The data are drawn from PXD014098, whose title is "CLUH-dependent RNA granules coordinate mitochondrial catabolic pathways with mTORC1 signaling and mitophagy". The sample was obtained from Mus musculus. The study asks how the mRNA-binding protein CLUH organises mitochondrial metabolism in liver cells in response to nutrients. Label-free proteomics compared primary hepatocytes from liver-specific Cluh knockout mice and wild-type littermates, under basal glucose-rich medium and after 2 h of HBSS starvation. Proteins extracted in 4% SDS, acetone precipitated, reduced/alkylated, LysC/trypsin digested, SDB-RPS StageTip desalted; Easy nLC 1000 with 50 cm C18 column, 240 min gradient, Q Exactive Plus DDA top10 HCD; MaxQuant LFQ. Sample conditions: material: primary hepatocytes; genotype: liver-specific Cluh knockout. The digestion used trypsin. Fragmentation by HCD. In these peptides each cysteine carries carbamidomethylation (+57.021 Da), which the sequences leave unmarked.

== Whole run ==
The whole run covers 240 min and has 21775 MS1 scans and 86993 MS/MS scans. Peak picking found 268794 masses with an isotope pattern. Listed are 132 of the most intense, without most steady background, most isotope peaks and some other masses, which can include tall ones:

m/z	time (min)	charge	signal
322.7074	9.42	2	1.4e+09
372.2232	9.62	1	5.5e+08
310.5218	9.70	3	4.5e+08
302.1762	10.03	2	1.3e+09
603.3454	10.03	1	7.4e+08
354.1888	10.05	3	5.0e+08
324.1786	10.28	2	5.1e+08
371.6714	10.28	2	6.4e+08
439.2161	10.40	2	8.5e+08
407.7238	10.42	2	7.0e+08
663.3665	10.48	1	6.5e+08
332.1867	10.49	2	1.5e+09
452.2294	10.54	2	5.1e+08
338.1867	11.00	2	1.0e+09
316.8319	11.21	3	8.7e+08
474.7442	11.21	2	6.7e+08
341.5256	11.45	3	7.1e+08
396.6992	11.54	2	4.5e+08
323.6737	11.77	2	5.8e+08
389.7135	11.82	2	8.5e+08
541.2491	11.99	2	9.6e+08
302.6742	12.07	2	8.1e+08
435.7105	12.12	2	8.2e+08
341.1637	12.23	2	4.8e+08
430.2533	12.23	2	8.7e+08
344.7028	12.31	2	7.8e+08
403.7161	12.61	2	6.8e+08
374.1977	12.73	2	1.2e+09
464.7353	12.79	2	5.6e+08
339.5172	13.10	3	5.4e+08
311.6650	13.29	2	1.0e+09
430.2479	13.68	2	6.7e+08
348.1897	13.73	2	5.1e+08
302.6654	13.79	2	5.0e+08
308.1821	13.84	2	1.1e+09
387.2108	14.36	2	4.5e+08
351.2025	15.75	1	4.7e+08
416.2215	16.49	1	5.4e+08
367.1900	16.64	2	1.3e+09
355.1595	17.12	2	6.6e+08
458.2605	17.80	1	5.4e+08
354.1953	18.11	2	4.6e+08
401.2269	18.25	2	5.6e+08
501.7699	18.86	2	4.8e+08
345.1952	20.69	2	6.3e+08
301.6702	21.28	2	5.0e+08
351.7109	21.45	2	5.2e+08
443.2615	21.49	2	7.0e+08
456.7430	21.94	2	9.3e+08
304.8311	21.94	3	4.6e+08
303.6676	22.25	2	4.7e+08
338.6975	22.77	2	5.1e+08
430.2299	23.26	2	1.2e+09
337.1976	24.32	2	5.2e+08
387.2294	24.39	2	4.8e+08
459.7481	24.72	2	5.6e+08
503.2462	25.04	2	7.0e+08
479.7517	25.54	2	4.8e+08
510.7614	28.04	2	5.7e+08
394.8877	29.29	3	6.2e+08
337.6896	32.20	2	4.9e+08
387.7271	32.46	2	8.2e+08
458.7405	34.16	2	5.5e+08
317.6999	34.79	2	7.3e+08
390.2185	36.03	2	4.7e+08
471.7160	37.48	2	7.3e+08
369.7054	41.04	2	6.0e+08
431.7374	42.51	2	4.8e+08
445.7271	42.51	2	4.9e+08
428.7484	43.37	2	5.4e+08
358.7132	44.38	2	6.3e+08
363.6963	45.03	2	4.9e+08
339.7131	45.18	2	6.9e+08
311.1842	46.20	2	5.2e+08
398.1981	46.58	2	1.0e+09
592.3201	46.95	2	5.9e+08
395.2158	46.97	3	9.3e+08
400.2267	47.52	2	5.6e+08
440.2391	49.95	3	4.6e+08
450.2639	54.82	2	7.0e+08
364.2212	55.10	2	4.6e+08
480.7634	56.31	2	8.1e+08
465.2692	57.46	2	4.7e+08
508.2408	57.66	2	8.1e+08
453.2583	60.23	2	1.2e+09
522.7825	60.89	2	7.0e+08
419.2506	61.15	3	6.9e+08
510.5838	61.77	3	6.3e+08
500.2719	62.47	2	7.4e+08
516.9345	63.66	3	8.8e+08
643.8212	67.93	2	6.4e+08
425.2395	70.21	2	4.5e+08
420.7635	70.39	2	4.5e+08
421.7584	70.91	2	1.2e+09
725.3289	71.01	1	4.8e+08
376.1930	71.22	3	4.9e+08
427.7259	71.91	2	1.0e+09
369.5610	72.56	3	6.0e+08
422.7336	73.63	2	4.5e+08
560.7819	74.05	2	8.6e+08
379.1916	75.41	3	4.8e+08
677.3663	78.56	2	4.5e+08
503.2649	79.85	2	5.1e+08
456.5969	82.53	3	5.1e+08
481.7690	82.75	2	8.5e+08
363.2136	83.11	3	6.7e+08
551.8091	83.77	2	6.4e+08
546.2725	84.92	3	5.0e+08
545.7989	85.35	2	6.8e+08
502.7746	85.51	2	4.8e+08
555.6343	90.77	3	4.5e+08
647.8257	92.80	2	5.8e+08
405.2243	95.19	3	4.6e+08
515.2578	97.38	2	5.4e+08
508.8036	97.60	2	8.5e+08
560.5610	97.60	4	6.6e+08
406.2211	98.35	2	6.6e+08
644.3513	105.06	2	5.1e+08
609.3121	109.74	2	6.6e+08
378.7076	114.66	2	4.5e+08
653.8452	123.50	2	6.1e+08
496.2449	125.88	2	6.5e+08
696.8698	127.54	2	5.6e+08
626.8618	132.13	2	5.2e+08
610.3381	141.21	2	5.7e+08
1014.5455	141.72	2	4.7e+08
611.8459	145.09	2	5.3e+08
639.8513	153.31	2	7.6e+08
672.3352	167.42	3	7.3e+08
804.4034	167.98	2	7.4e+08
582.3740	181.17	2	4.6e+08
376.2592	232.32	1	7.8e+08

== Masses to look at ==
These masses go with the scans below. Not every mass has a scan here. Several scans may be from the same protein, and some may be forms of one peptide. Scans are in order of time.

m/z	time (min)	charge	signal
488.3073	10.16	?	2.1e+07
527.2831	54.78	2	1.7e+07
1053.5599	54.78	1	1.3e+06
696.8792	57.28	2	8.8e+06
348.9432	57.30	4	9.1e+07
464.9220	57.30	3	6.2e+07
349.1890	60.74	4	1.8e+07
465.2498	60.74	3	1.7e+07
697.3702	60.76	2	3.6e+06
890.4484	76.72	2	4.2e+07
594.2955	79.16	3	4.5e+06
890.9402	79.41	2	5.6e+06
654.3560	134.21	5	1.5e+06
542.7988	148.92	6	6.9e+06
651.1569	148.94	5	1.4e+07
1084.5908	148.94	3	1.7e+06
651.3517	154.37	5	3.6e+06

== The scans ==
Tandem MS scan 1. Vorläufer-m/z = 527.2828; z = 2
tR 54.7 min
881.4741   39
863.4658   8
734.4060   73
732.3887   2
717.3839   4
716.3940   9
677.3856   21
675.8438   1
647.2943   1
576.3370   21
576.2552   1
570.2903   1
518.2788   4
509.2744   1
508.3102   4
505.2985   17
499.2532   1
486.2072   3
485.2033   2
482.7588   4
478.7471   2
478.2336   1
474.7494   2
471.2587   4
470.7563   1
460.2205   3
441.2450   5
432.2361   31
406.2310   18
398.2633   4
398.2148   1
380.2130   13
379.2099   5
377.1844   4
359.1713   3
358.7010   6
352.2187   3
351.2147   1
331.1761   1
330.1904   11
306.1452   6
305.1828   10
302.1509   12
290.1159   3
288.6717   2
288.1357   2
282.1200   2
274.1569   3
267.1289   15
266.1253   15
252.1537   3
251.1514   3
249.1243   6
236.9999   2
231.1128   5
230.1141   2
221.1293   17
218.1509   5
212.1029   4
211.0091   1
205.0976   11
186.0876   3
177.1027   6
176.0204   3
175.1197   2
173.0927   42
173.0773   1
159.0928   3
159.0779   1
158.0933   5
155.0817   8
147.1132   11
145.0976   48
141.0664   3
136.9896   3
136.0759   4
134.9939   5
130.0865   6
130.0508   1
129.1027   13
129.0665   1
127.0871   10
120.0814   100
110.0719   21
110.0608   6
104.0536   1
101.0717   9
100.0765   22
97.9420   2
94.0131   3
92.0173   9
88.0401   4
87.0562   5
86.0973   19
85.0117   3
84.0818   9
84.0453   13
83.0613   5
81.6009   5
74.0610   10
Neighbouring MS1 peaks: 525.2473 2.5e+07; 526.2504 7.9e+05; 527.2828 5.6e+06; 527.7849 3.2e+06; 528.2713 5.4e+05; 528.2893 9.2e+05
Plausible peptides:
1. ATFGTAVTSAK - high
Source protein: Serine hydrolase BPHL (Bphl, Q8R164)
Ions assigned:
y1 147.1132
y2 218.1509
y3 305.1828
y4 406.2310
y5 505.2985
y6 576.3370
y6^2 288.6717
y7 677.3856
y8 734.4060
y9 881.4741
y9^2 441.2450
b2 173.0927
b4 377.1844
b5 478.2336
y1-H2O 129.1027
y1-NH3 130.0865
y7-H2O^2 330.1904
y8-H2O 716.3940
y8-NH3 717.3839
y8-H2O^2 358.7010
y9-H2O 863.4658
y9-H2O^2 432.2361
y10-H2O^2 482.7588
b2-H2O 155.0817
b3-H2O 302.1509
b4-H2O 359.1713
b5-H2O 460.2205
a2 145.0976
parent-H2O^2 518.2788
GT-H2O internal 141.0664
GT internal 159.0779
FG-CO internal 177.1027
FG internal 205.0976
GTA-H2O internal 212.1029
TF-CO internal 221.1293
GTA internal 230.1141
TF-H2O internal 231.1128
TF internal 249.1243
TFG-H2O internal 288.1357
TFG internal 306.1452
imm T 74.0610
imm K-NH3 84.0818
imm F 120.0814

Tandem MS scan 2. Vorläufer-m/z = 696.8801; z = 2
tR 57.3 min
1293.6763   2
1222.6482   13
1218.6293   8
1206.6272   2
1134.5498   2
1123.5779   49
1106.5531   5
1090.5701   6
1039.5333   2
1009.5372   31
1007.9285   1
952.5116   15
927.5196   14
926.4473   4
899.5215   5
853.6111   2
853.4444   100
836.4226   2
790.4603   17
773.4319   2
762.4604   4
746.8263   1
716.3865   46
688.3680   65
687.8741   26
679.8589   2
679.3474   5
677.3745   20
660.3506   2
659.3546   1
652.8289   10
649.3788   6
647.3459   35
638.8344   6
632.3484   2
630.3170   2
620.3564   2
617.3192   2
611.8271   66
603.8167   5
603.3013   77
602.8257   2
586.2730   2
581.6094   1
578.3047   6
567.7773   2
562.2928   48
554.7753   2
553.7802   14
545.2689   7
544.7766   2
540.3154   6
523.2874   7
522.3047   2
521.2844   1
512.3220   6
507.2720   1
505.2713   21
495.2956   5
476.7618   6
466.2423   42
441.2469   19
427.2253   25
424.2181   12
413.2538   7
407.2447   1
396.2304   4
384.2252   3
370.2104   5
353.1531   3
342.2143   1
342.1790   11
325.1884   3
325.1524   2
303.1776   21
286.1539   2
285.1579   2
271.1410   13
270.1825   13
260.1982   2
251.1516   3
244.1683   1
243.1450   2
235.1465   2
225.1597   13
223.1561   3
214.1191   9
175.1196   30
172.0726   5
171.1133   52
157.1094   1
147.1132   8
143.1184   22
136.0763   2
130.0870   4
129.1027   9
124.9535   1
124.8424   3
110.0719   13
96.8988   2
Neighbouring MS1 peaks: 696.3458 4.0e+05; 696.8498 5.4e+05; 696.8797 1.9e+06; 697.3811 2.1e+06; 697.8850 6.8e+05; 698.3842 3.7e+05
Plausible peptides:
1. VAVNGVHLHYQR - high
Source protein: Serine hydrolase BPHL (Bphl, Q8R164)
Ions assigned:
y1 175.1196
y2 303.1776
y3 466.2423
y4 603.3013
y5 716.3865
y6 853.4444
y6^2 427.2253
y7 952.5116
y7^2 476.7618
y8 1009.5372
y8^2 505.2713
y9 1123.5779
y9^2 562.2928
y10 1222.6482
y10^2 611.8271
y11 1293.6763
y11^2 647.3459
b2 171.1133
b3 270.1825
b4 384.2252
b5 441.2469
b6 540.3154
b7 677.3745
b8 790.4603
b9 927.5196
y1-H2O 157.1094
y2-NH3 286.1539
y4-NH3 586.2730
y6-NH3 836.4226
y9-NH3 1106.5531
y9-NH3^2 553.7802
y11-NH3^2 638.8344
b5-NH3 424.2181
b6-H2O 522.3047
b6-NH3 523.2874
b7-NH3 660.3506
b8-NH3 773.4319
a2 143.1184
a5 413.2538
a6 512.3220
a7 649.3788
a8 762.4604
a9 899.5215
parent-H2O^2 687.8741
parent-NH3^2 688.3680
NG internal 172.0726
VN internal 214.1191
HL-CO internal 223.1561
HL internal 251.1516
VNG internal 271.1410
AVN internal 285.1579
AVNG internal 342.1790
VNGV internal 370.2104
imm H 110.0719
imm Y 136.0763

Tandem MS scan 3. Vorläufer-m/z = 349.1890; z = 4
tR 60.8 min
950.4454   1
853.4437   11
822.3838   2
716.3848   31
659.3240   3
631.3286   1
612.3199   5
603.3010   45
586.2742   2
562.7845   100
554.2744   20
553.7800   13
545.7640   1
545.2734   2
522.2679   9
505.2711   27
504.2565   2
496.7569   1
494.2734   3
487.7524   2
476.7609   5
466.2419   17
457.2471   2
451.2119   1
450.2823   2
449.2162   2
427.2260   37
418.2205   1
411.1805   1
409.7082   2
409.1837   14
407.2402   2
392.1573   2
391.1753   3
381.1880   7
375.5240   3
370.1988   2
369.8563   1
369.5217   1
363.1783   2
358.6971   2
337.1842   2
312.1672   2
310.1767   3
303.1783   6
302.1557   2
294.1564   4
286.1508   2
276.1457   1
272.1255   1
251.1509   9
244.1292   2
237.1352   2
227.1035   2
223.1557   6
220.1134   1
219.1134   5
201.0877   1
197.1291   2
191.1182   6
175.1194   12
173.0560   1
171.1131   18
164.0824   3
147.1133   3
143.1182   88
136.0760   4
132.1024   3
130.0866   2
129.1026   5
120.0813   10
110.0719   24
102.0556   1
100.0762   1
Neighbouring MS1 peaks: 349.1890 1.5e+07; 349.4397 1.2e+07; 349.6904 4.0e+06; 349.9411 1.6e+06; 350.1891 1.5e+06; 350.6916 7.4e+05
Compared with scan 2, the neutral mass is about 0.98 Da heavier. The peaks in common include that scan's y2, y3, y4, y5, y6, y6^2, y7^2 and y8^2. Shifted by that mass, divided by the ion's charge: scan 2's y9^2 to 562.7845, y10^2 to 612.3199.
Plausible peptides:
1. VAVN[+0.9840]GVHLHYQR - high
Source protein: Serine hydrolase BPHL (Bphl, Q8R164)
Ions assigned:
y1 175.1194
y2 303.1783
y3 466.2419
y4 603.3010
y4^2 302.1557
y5 716.3848
y5^2 358.6971
y6 853.4437
y6^2 427.2260
y7^2 476.7609
y8^2 505.2711
y8^3 337.1842
y9^2 562.7845
y9^3 375.5240
y10^2 612.3199
b2 171.1131
y2-NH3 286.1508
y3-NH3 449.2162
y4-NH3 586.2742
y8-NH3^2 496.7569
y9-NH3^2 554.2744
a2 143.1182
N[+0.9840]G internal 173.0560
HL-CO internal 223.1557
VH internal 237.1352
HL internal 251.1509
VN[+0.9840]G internal 272.1255
GVH internal 294.1564
GVHL internal 407.2402
N[+0.9840]GVH internal 409.1837
imm H 110.0719
imm Y 136.0760

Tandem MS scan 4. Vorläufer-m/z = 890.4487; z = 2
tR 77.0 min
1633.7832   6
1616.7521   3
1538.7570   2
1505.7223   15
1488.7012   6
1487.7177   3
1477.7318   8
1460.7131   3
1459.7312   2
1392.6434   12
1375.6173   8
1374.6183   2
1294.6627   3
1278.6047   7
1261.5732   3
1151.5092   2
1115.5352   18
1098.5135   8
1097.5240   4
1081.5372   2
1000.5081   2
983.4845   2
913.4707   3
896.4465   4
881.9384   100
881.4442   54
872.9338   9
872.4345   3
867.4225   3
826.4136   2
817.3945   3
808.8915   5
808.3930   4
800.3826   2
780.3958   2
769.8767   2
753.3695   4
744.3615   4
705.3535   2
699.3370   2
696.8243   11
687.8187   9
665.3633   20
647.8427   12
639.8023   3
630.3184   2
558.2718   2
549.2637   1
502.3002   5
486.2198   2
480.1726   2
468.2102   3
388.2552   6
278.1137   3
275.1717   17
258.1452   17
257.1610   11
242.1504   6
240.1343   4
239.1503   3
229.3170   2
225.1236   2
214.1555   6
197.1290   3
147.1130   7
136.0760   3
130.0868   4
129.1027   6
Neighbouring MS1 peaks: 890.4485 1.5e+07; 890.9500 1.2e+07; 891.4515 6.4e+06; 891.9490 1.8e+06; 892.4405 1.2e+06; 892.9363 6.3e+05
Plausible peptides:
1. QLEDGRTLSDYNIQK - high
Source protein: Ubiquitin-ribosomal protein eS31 fusion protein (Rps27a, P62983) (or a close relative)
Ions assigned:
y1 147.1130
y2 275.1717
y3 388.2552
y4 502.3002
y5 665.3633
y6 780.3958
y7 867.4225
y11 1294.6627
y11^2 647.8427
y12^2 705.3535
y13 1538.7570
y13^2 769.8767
y14^2 826.4136
b2 242.1504
b4 486.2198
b6 699.3370
b7 800.3826
b8 913.4707
b9 1000.5081
b10 1115.5352
b10^2 558.2718
b11 1278.6047
b11^2 639.8023
b12 1392.6434
b12^2 696.8243
b13 1505.7223
b13^2 753.3695
b14 1633.7832
b14^2 817.3945
y1-H2O 129.1027
y1-NH3 130.0868
y2-H2O 257.1610
y2-NH3 258.1452
b2-NH3 225.1236
b4-H2O 468.2102
b8-NH3 896.4465
b9-NH3 983.4845
b10-H2O 1097.5240
b10-NH3 1098.5135
b10-H2O^2 549.2637
b11-NH3 1261.5732
b12-H2O 1374.6183
b12-NH3 1375.6173
b12-H2O^2 687.8187
b13-H2O 1487.7177
b13-NH3 1488.7012
b13-H2O^2 744.3615
b14-NH3 1616.7521
b14-H2O^2 808.3930
b14-NH3^2 808.8915
a2 214.1555
a13 1477.7318
parent-H2O^2 881.4442
parent-NH3^2 881.9384
YN internal 278.1137
SDYN internal 480.1726
imm Y 136.0760

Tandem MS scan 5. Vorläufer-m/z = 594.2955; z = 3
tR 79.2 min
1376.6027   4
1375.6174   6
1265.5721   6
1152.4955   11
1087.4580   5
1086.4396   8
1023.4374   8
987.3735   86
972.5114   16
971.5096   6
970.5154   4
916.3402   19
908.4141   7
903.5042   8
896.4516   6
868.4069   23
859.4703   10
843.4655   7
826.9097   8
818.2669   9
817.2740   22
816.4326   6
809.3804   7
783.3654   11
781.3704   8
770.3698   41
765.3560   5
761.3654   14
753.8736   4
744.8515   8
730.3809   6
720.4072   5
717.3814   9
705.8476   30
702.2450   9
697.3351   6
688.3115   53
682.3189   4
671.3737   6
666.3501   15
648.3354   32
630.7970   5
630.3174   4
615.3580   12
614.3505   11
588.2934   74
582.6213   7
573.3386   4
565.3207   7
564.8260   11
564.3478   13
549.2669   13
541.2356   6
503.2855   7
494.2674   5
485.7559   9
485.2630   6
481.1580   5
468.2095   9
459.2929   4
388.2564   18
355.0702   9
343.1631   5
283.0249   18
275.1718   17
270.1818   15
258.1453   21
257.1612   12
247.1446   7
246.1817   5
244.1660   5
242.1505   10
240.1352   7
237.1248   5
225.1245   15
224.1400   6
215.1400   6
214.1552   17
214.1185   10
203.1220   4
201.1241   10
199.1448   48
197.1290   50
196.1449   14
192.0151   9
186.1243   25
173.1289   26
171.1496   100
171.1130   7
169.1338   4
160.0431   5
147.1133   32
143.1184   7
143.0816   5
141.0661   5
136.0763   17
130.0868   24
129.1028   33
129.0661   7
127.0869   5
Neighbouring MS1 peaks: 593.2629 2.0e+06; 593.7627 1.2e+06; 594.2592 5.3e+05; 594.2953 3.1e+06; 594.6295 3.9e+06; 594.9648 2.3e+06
Relative to scan 4, this peptide measures about 0.98 Da heavier. The peaks in common include scan 4's b2, y1, y2 and y3. Shifted by that mass, divided by the ion's charge: that scan's y4 to 503.2855, y5 to 666.3501, y6 to 781.3704, y7 to 868.4069, y11^2 to 648.3354.
Plausible peptides:
1. QLEDGRTLSDYN[+0.9840]IQK - high
Source protein: Ubiquitin-ribosomal protein eS31 fusion protein (Rps27a, P62983) (or a close relative)
Ions assigned:
y1 147.1133
y2 275.1718
y3 388.2564
y4 503.2855
y5 666.3501
y6 781.3704
y7 868.4069
y11^2 648.3354
y12^2 705.8476
y13^2 770.3698
y14^2 826.9097
b2 242.1505
y1-H2O 129.1028
y1-NH3 130.0868
y2-H2O 257.1612
y2-NH3 258.1453
y12-NH3^2 697.3351
y13-H2O^2 761.3654
b2-H2O 224.1400
b2-NH3 225.1245
b4-H2O 468.2095
b6-NH3 682.3189
b7-NH3 783.3654
b8-NH3 896.4516
b10-H2O^2 549.2669
b11-H2O^2 630.7970
b12-H2O 1375.6174
b12-NH3 1376.6027
b12-H2O^2 688.3115
b13-H2O^2 744.8515
b14-NH3^2 809.3804
a2 214.1552
parent-H2O^3 588.2934
SDYN[+0.9840] internal 481.1580
imm Y 136.0763

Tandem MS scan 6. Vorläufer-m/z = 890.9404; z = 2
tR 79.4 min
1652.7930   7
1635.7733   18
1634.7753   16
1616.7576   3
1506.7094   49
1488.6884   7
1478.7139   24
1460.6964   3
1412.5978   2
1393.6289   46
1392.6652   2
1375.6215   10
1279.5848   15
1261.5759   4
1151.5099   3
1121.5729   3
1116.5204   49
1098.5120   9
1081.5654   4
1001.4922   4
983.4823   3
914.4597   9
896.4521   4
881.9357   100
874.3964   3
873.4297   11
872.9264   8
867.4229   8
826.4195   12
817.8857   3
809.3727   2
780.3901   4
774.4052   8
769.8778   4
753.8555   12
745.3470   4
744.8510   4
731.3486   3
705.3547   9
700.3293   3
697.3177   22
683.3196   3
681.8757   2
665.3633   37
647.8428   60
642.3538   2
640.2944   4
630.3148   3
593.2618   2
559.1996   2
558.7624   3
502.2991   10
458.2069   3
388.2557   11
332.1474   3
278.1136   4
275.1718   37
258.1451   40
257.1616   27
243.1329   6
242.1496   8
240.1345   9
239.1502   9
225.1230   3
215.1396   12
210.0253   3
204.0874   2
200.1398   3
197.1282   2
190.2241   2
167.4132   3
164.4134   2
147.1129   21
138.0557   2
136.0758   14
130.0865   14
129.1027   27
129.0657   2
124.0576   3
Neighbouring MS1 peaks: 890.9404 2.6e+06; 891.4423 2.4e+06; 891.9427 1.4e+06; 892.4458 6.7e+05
Same neutral mass as scan 5, in a different charge state and at about the same time. A modification may sit on another residue here, which would move the fragments between the two sites. Shared peaks include scan 5's y1, y2 and y3.
Plausible peptides:
1. Q[+0.9840]LEDGRTLSDYNIQK - fairly high
Source protein: Ubiquitin-ribosomal protein eS31 fusion protein (Rps27a, P62983) (or a close relative)
Ions assigned:
y1 147.1129
y2 275.1718
y3 388.2557
y4 502.2991
y5 665.3633
y6 780.3901
y7 867.4229
y11^2 647.8428
y12^2 705.3547
y13^2 769.8778
y14^2 826.4195
b2 243.1329
b6 700.3293
b8 914.4597
b9 1001.4922
b10 1116.5204
b10^2 558.7624
b11 1279.5848
b11^2 640.2944
b12 1393.6289
b12^2 697.3177
b13 1506.7094
b13^2 753.8555
b14 1634.7753
b14^2 817.8857
y1-H2O 129.1027
y1-NH3 130.0865
y2-H2O 257.1616
y2-NH3 258.1451
b2-H2O 225.1230
b8-H2O 896.4521
b9-H2O 983.4823
b10-H2O 1098.5120
b11-H2O 1261.5759
b12-H2O 1375.6215
b13-H2O 1488.6884
b13-H2O^2 744.8510
b13-NH3^2 745.3470
b14-H2O 1616.7576
b14-NH3^2 809.3727
a2 215.1396
a13 1478.7139
parent-H2O^2 881.9357
IQ internal 242.1496
YN internal 278.1136
imm Y 136.0758
b14 M+1 1635.7733

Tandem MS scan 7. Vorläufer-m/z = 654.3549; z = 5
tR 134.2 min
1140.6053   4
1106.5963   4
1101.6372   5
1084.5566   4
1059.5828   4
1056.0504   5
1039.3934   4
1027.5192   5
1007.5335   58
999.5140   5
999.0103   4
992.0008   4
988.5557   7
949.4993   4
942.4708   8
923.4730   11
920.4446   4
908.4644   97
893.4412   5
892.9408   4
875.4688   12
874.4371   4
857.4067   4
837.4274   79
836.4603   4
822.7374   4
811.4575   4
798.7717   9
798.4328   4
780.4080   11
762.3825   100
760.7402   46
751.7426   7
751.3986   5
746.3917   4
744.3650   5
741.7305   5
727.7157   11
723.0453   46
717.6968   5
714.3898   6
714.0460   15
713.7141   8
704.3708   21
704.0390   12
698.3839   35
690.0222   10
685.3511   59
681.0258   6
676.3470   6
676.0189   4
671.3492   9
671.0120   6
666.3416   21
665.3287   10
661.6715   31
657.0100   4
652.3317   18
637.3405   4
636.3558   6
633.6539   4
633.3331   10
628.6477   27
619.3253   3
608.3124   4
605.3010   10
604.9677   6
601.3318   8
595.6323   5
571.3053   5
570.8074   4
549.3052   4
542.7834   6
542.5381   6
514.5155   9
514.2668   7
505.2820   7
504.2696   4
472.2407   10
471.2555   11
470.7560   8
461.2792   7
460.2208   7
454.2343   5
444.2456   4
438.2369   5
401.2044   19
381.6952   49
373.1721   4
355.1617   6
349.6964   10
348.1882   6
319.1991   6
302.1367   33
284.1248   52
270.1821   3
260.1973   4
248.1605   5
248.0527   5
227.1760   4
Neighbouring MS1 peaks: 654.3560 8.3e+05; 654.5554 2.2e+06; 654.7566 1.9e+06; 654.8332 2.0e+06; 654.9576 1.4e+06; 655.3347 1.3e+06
Plausible peptides:
1. VAVNGVHLHYQRVGEGEHAILLLPGM[+15.9949]LGSGK - fairly high
Source protein: Serine hydrolase BPHL (Bphl, Q8R164)
Ions assigned:
y4 348.1882
y6 608.3124
y7 665.3287
y8 762.3825
y8^2 381.6952
y9 875.4688
y9^2 438.2369
y10 988.5557
y11 1101.6372
b3 270.1821
b17^2 923.4730
b18^2 992.0008
b18^3 661.6715
b19^2 1027.5192
b19^3 685.3511
b20^3 723.0453
b21^2 1140.6053
b21^3 760.7402
b22^3 798.4328
y5-NH3 444.2456
y7-CH4SO 601.3318
y8-CH4SO 698.3839
y8-CH4SO^2 349.6964
b22^3 M+1 798.7717

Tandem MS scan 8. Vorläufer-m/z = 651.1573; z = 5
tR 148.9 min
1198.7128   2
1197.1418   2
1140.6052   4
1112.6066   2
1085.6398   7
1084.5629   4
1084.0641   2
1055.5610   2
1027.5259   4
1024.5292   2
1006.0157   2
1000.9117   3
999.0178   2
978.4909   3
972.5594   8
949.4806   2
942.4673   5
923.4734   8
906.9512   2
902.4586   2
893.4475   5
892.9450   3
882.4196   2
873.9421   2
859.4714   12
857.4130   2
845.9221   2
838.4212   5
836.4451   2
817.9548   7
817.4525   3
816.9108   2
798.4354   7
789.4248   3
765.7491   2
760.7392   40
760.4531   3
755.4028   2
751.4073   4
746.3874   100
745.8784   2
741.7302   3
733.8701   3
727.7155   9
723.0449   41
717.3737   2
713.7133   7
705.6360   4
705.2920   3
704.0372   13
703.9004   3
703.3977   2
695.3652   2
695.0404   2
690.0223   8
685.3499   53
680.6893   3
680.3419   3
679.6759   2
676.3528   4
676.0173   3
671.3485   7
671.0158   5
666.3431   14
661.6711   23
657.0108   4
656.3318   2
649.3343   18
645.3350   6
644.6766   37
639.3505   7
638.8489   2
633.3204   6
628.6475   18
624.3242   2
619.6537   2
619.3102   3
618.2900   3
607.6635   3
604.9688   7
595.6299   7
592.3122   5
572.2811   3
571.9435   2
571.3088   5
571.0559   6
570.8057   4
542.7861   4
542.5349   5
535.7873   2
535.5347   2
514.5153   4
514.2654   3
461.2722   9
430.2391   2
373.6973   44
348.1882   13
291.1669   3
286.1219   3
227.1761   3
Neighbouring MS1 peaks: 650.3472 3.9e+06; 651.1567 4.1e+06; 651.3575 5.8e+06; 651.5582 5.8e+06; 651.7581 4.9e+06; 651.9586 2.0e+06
Relative to scan 7, the neutral mass is about 15.99 Da lighter. Recurring here: scan 7's b18^3, b19^2, b19^3, b20^3, b21^2, b21^3, b22^3 and y4. Shifted by that mass, divided by the ion's charge: that scan's y6 to 592.3122, y7 to 649.3343, y8 to 746.3874, y8^2 to 373.6973, y9 to 859.4714.
Plausible peptides:
1. VAVNGVHLHYQRVGEGEHAILLLPGMLGSGK - fairly high
Source protein: Serine hydrolase BPHL (Bphl, Q8R164)
Ions assigned:
y3 291.1669
y4 348.1882
y5 461.2722
y6 592.3122
y7 649.3343
y8 746.3874
y8^2 373.6973
y9 859.4714
y9^2 430.2391
y10 972.5594
y11 1085.6398
b17^2 923.4734
b18^3 661.6711
b19^2 1027.5259
b19^3 685.3499
b20^2 1084.0641
b20^3 723.0449
b21^2 1140.6052
b21^3 760.7392
b22^2 1197.1418
b22^3 798.4354
IL internal 227.1761
PGM internal 286.1219
b20^2 M+1 1084.5629

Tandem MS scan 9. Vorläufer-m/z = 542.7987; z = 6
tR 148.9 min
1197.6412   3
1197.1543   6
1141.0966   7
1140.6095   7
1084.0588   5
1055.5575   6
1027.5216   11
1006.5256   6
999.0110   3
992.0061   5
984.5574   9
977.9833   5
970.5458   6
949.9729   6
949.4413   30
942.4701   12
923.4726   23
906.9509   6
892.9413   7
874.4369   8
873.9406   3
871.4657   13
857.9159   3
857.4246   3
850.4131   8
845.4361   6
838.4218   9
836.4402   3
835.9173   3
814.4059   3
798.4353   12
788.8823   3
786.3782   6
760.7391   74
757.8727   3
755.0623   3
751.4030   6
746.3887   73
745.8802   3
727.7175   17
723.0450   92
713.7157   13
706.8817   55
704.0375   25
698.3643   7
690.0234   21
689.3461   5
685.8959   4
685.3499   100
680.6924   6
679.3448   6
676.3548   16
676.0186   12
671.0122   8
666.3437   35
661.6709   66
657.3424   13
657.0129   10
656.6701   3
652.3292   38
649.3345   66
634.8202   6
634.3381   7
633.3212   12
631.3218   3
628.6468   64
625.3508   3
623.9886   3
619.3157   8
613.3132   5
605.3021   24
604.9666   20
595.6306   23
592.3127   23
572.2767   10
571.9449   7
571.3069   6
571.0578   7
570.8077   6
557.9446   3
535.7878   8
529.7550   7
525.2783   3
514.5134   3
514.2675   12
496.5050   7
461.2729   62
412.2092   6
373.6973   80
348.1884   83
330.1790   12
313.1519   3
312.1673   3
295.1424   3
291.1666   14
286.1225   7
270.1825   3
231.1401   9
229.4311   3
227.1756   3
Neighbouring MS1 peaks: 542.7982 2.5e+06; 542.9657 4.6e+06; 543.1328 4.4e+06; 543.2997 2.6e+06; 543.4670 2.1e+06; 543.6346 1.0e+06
Same neutral mass as scan 8, in a different charge state and at about the same time. Recurring here: that scan's b22^3, y3, y4, y5, y6, y7, y8 and y8^2.
Plausible peptides:
1. VAVNGVHLHYQRVGEGEHAILLLPGMLGSGK - fairly high
Source protein: Serine hydrolase BPHL (Bphl, Q8R164)
Ions assigned:
y3 291.1666
y4 348.1884
y5 461.2729
y5^2 231.1401
y6 592.3127
y7 649.3345
y8 746.3887
y8^2 373.6973
b3 270.1825
b17^2 923.4726
b18^2 992.0061
b18^3 661.6709
b19^2 1027.5216
b19^3 685.3499
b20^2 1084.0588
b20^3 723.0450
b21^2 1140.6095
b21^3 760.7391
b22^2 1197.1543
b22^3 798.4353
y4-H2O 330.1790
y7-H2O 631.3218
IL internal 227.1756
PGM internal 286.1225

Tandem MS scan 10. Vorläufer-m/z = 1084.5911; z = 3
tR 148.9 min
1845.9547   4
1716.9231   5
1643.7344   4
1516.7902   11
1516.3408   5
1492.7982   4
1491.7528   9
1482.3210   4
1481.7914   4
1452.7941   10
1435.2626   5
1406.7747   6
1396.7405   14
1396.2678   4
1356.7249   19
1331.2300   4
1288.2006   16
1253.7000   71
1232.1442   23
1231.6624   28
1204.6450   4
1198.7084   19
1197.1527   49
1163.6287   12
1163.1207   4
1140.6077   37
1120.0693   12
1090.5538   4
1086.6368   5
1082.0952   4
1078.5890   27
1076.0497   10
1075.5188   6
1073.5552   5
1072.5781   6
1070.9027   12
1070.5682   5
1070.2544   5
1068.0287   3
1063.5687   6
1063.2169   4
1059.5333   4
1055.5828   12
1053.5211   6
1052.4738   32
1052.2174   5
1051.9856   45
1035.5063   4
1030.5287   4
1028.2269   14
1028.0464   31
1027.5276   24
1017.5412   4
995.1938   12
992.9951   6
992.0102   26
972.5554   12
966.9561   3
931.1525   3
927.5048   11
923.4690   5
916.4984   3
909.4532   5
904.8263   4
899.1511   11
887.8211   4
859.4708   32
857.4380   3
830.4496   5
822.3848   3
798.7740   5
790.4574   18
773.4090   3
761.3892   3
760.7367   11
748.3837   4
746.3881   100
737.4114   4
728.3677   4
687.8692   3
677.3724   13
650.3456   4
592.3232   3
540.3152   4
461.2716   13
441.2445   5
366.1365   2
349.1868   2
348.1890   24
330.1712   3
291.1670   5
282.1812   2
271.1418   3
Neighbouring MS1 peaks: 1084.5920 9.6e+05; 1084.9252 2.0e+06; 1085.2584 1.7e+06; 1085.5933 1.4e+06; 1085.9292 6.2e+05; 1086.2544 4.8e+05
Same neutral mass as scan 8, in a different charge state and at about the same time. The peaks in common include that scan's b22^2, y3, y4, y5, y6, y8, y9 and y10.
Plausible peptides:
1. VAVNGVHLHYQRVGEGEHAILLLPGMLGSGK - high
Source protein: Serine hydrolase BPHL (Bphl, Q8R164)
Ions assigned:
y3 291.1670
y4 348.1890
y5 461.2716
y6 592.3232
y8 746.3881
y9 859.4708
y10 972.5554
y12 1198.7084
y22^2 1163.1207
y23^2 1231.6624
y24^2 1288.2006
y25^2 1356.7249
b5 441.2445
b6 540.3152
b7 677.3724
b8 790.4574
b9 927.5048
b12^2 687.8692
b13^2 737.4114
b15^2 830.4496
b16 1716.9231
b17 1845.9547
b17^2 923.4690
b18^2 992.0102
b19^2 1027.5276
b21^2 1140.6077
b22^2 1197.1527
b23^2 1253.7000
b26^2 1396.2678
b27^2 1452.7941
y4-H2O 330.1712
y8-H2O 728.3677
b10-H2O 1072.5781
b10-NH3 1073.5552
parent-H2O^3 1078.5890
VNG internal 271.1418

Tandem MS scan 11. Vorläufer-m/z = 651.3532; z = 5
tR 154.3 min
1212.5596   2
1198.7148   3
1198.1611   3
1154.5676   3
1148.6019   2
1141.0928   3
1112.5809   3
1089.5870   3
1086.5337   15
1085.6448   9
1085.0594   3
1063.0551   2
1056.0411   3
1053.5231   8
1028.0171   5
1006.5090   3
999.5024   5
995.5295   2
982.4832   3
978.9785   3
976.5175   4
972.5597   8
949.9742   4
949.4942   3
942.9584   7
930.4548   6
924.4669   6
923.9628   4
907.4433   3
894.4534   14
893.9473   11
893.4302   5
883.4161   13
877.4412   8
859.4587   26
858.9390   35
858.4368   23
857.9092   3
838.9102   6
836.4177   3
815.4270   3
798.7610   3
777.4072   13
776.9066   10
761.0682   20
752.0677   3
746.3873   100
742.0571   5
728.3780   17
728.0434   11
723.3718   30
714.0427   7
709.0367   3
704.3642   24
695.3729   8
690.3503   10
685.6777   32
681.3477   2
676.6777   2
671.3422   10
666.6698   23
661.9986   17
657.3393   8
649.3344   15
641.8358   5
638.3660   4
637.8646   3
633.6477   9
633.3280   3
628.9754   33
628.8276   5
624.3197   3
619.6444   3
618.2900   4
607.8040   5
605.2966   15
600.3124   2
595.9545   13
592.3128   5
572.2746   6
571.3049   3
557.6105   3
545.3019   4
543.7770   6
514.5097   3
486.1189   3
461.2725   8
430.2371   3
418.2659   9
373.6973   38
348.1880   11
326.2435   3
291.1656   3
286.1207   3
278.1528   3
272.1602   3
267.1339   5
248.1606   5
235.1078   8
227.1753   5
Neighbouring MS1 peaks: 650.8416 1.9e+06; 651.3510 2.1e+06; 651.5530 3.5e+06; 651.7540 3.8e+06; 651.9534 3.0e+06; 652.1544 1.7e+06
Against scan 10, this peptide measures about 0.98 Da heavier. The peaks in common include scan 10's y3, y4, y5, y6, y8, y10 and y12. Shifted by that mass, divided by the ion's charge: scan 10's b17^2 to 923.9628, b19^2 to 1028.0171, b21^2 to 1141.0928.
Plausible peptides:
1. VAVN[+0.9840]GVHLHYQRVGEGEHAILLLPGMLGSGK - low
2. VAVNGVHLHYQ[+0.9840]RVGEGEHAILLLPGMLGSGK - very low
Source protein: Serine hydrolase BPHL (Bphl, Q8R164), if the peptide is right
Ions assigned (first sequence):
y3 291.1656
y4 348.1880
y5 461.2725
y6 592.3128
y7 649.3344
y8 746.3873
y8^2 373.6973
y9^2 430.2371
y10 972.5597
y11 1085.6448
y12 1198.7148
b17^2 923.9628
b18^3 661.9986
b19^2 1028.0171
b19^3 685.6777
b20^3 723.3718
b21^2 1141.0928
b21^3 761.0682
b22^3 798.7610
y8-H2O 728.3780
IL internal 227.1753
PGM internal 286.1207
b17^2 M+1 924.4669

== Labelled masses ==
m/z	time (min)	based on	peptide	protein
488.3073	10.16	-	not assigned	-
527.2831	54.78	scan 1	ATFGTAVTSAK	Bphl
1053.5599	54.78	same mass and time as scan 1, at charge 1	ATFGTAVTSAK	Bphl
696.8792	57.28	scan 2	VAVNGVHLHYQR	Bphl
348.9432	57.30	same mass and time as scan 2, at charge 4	VAVNGVHLHYQR	Bphl
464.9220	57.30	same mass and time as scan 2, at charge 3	VAVNGVHLHYQR	Bphl
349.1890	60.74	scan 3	VAVN[+0.9840]GVHLHYQR	Bphl
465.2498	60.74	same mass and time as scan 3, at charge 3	VAVN[+0.9840]GVHLHYQR	Bphl
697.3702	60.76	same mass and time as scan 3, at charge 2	VAVN[+0.9840]GVHLHYQR	Bphl
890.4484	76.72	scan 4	QLEDGRTLSDYNIQK	Rps27a (or a close relative)
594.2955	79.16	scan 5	QLEDGRTLSDYN[+0.9840]IQK	Rps27a (or a close relative)
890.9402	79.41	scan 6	Q[+0.9840]LEDGRTLSDYNIQK	Rps27a (or a close relative)
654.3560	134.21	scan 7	VAVNGVHLHYQRVGEGEHAILLLPGM[+15.9949]LGSGK	Bphl
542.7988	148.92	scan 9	VAVNGVHLHYQRVGEGEHAILLLPGMLGSGK	Bphl
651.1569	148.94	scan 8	VAVNGVHLHYQRVGEGEHAILLLPGMLGSGK	Bphl
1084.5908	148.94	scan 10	VAVNGVHLHYQRVGEGEHAILLLPGMLGSGK	Bphl
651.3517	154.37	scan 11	VAVN[+0.9840]GVHLHYQRVGEGEHAILLLPGMLGSGK (uncertain)	Bphl, if the peptide is right

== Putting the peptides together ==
- Scans 1, 2, 3, 7, 8, 9 and 10: 3 peptides of Serine hydrolase BPHL (Bphl, Q8R164). These scans cover residues 33-74 of its 291 residues. Scan 11 may belong here too.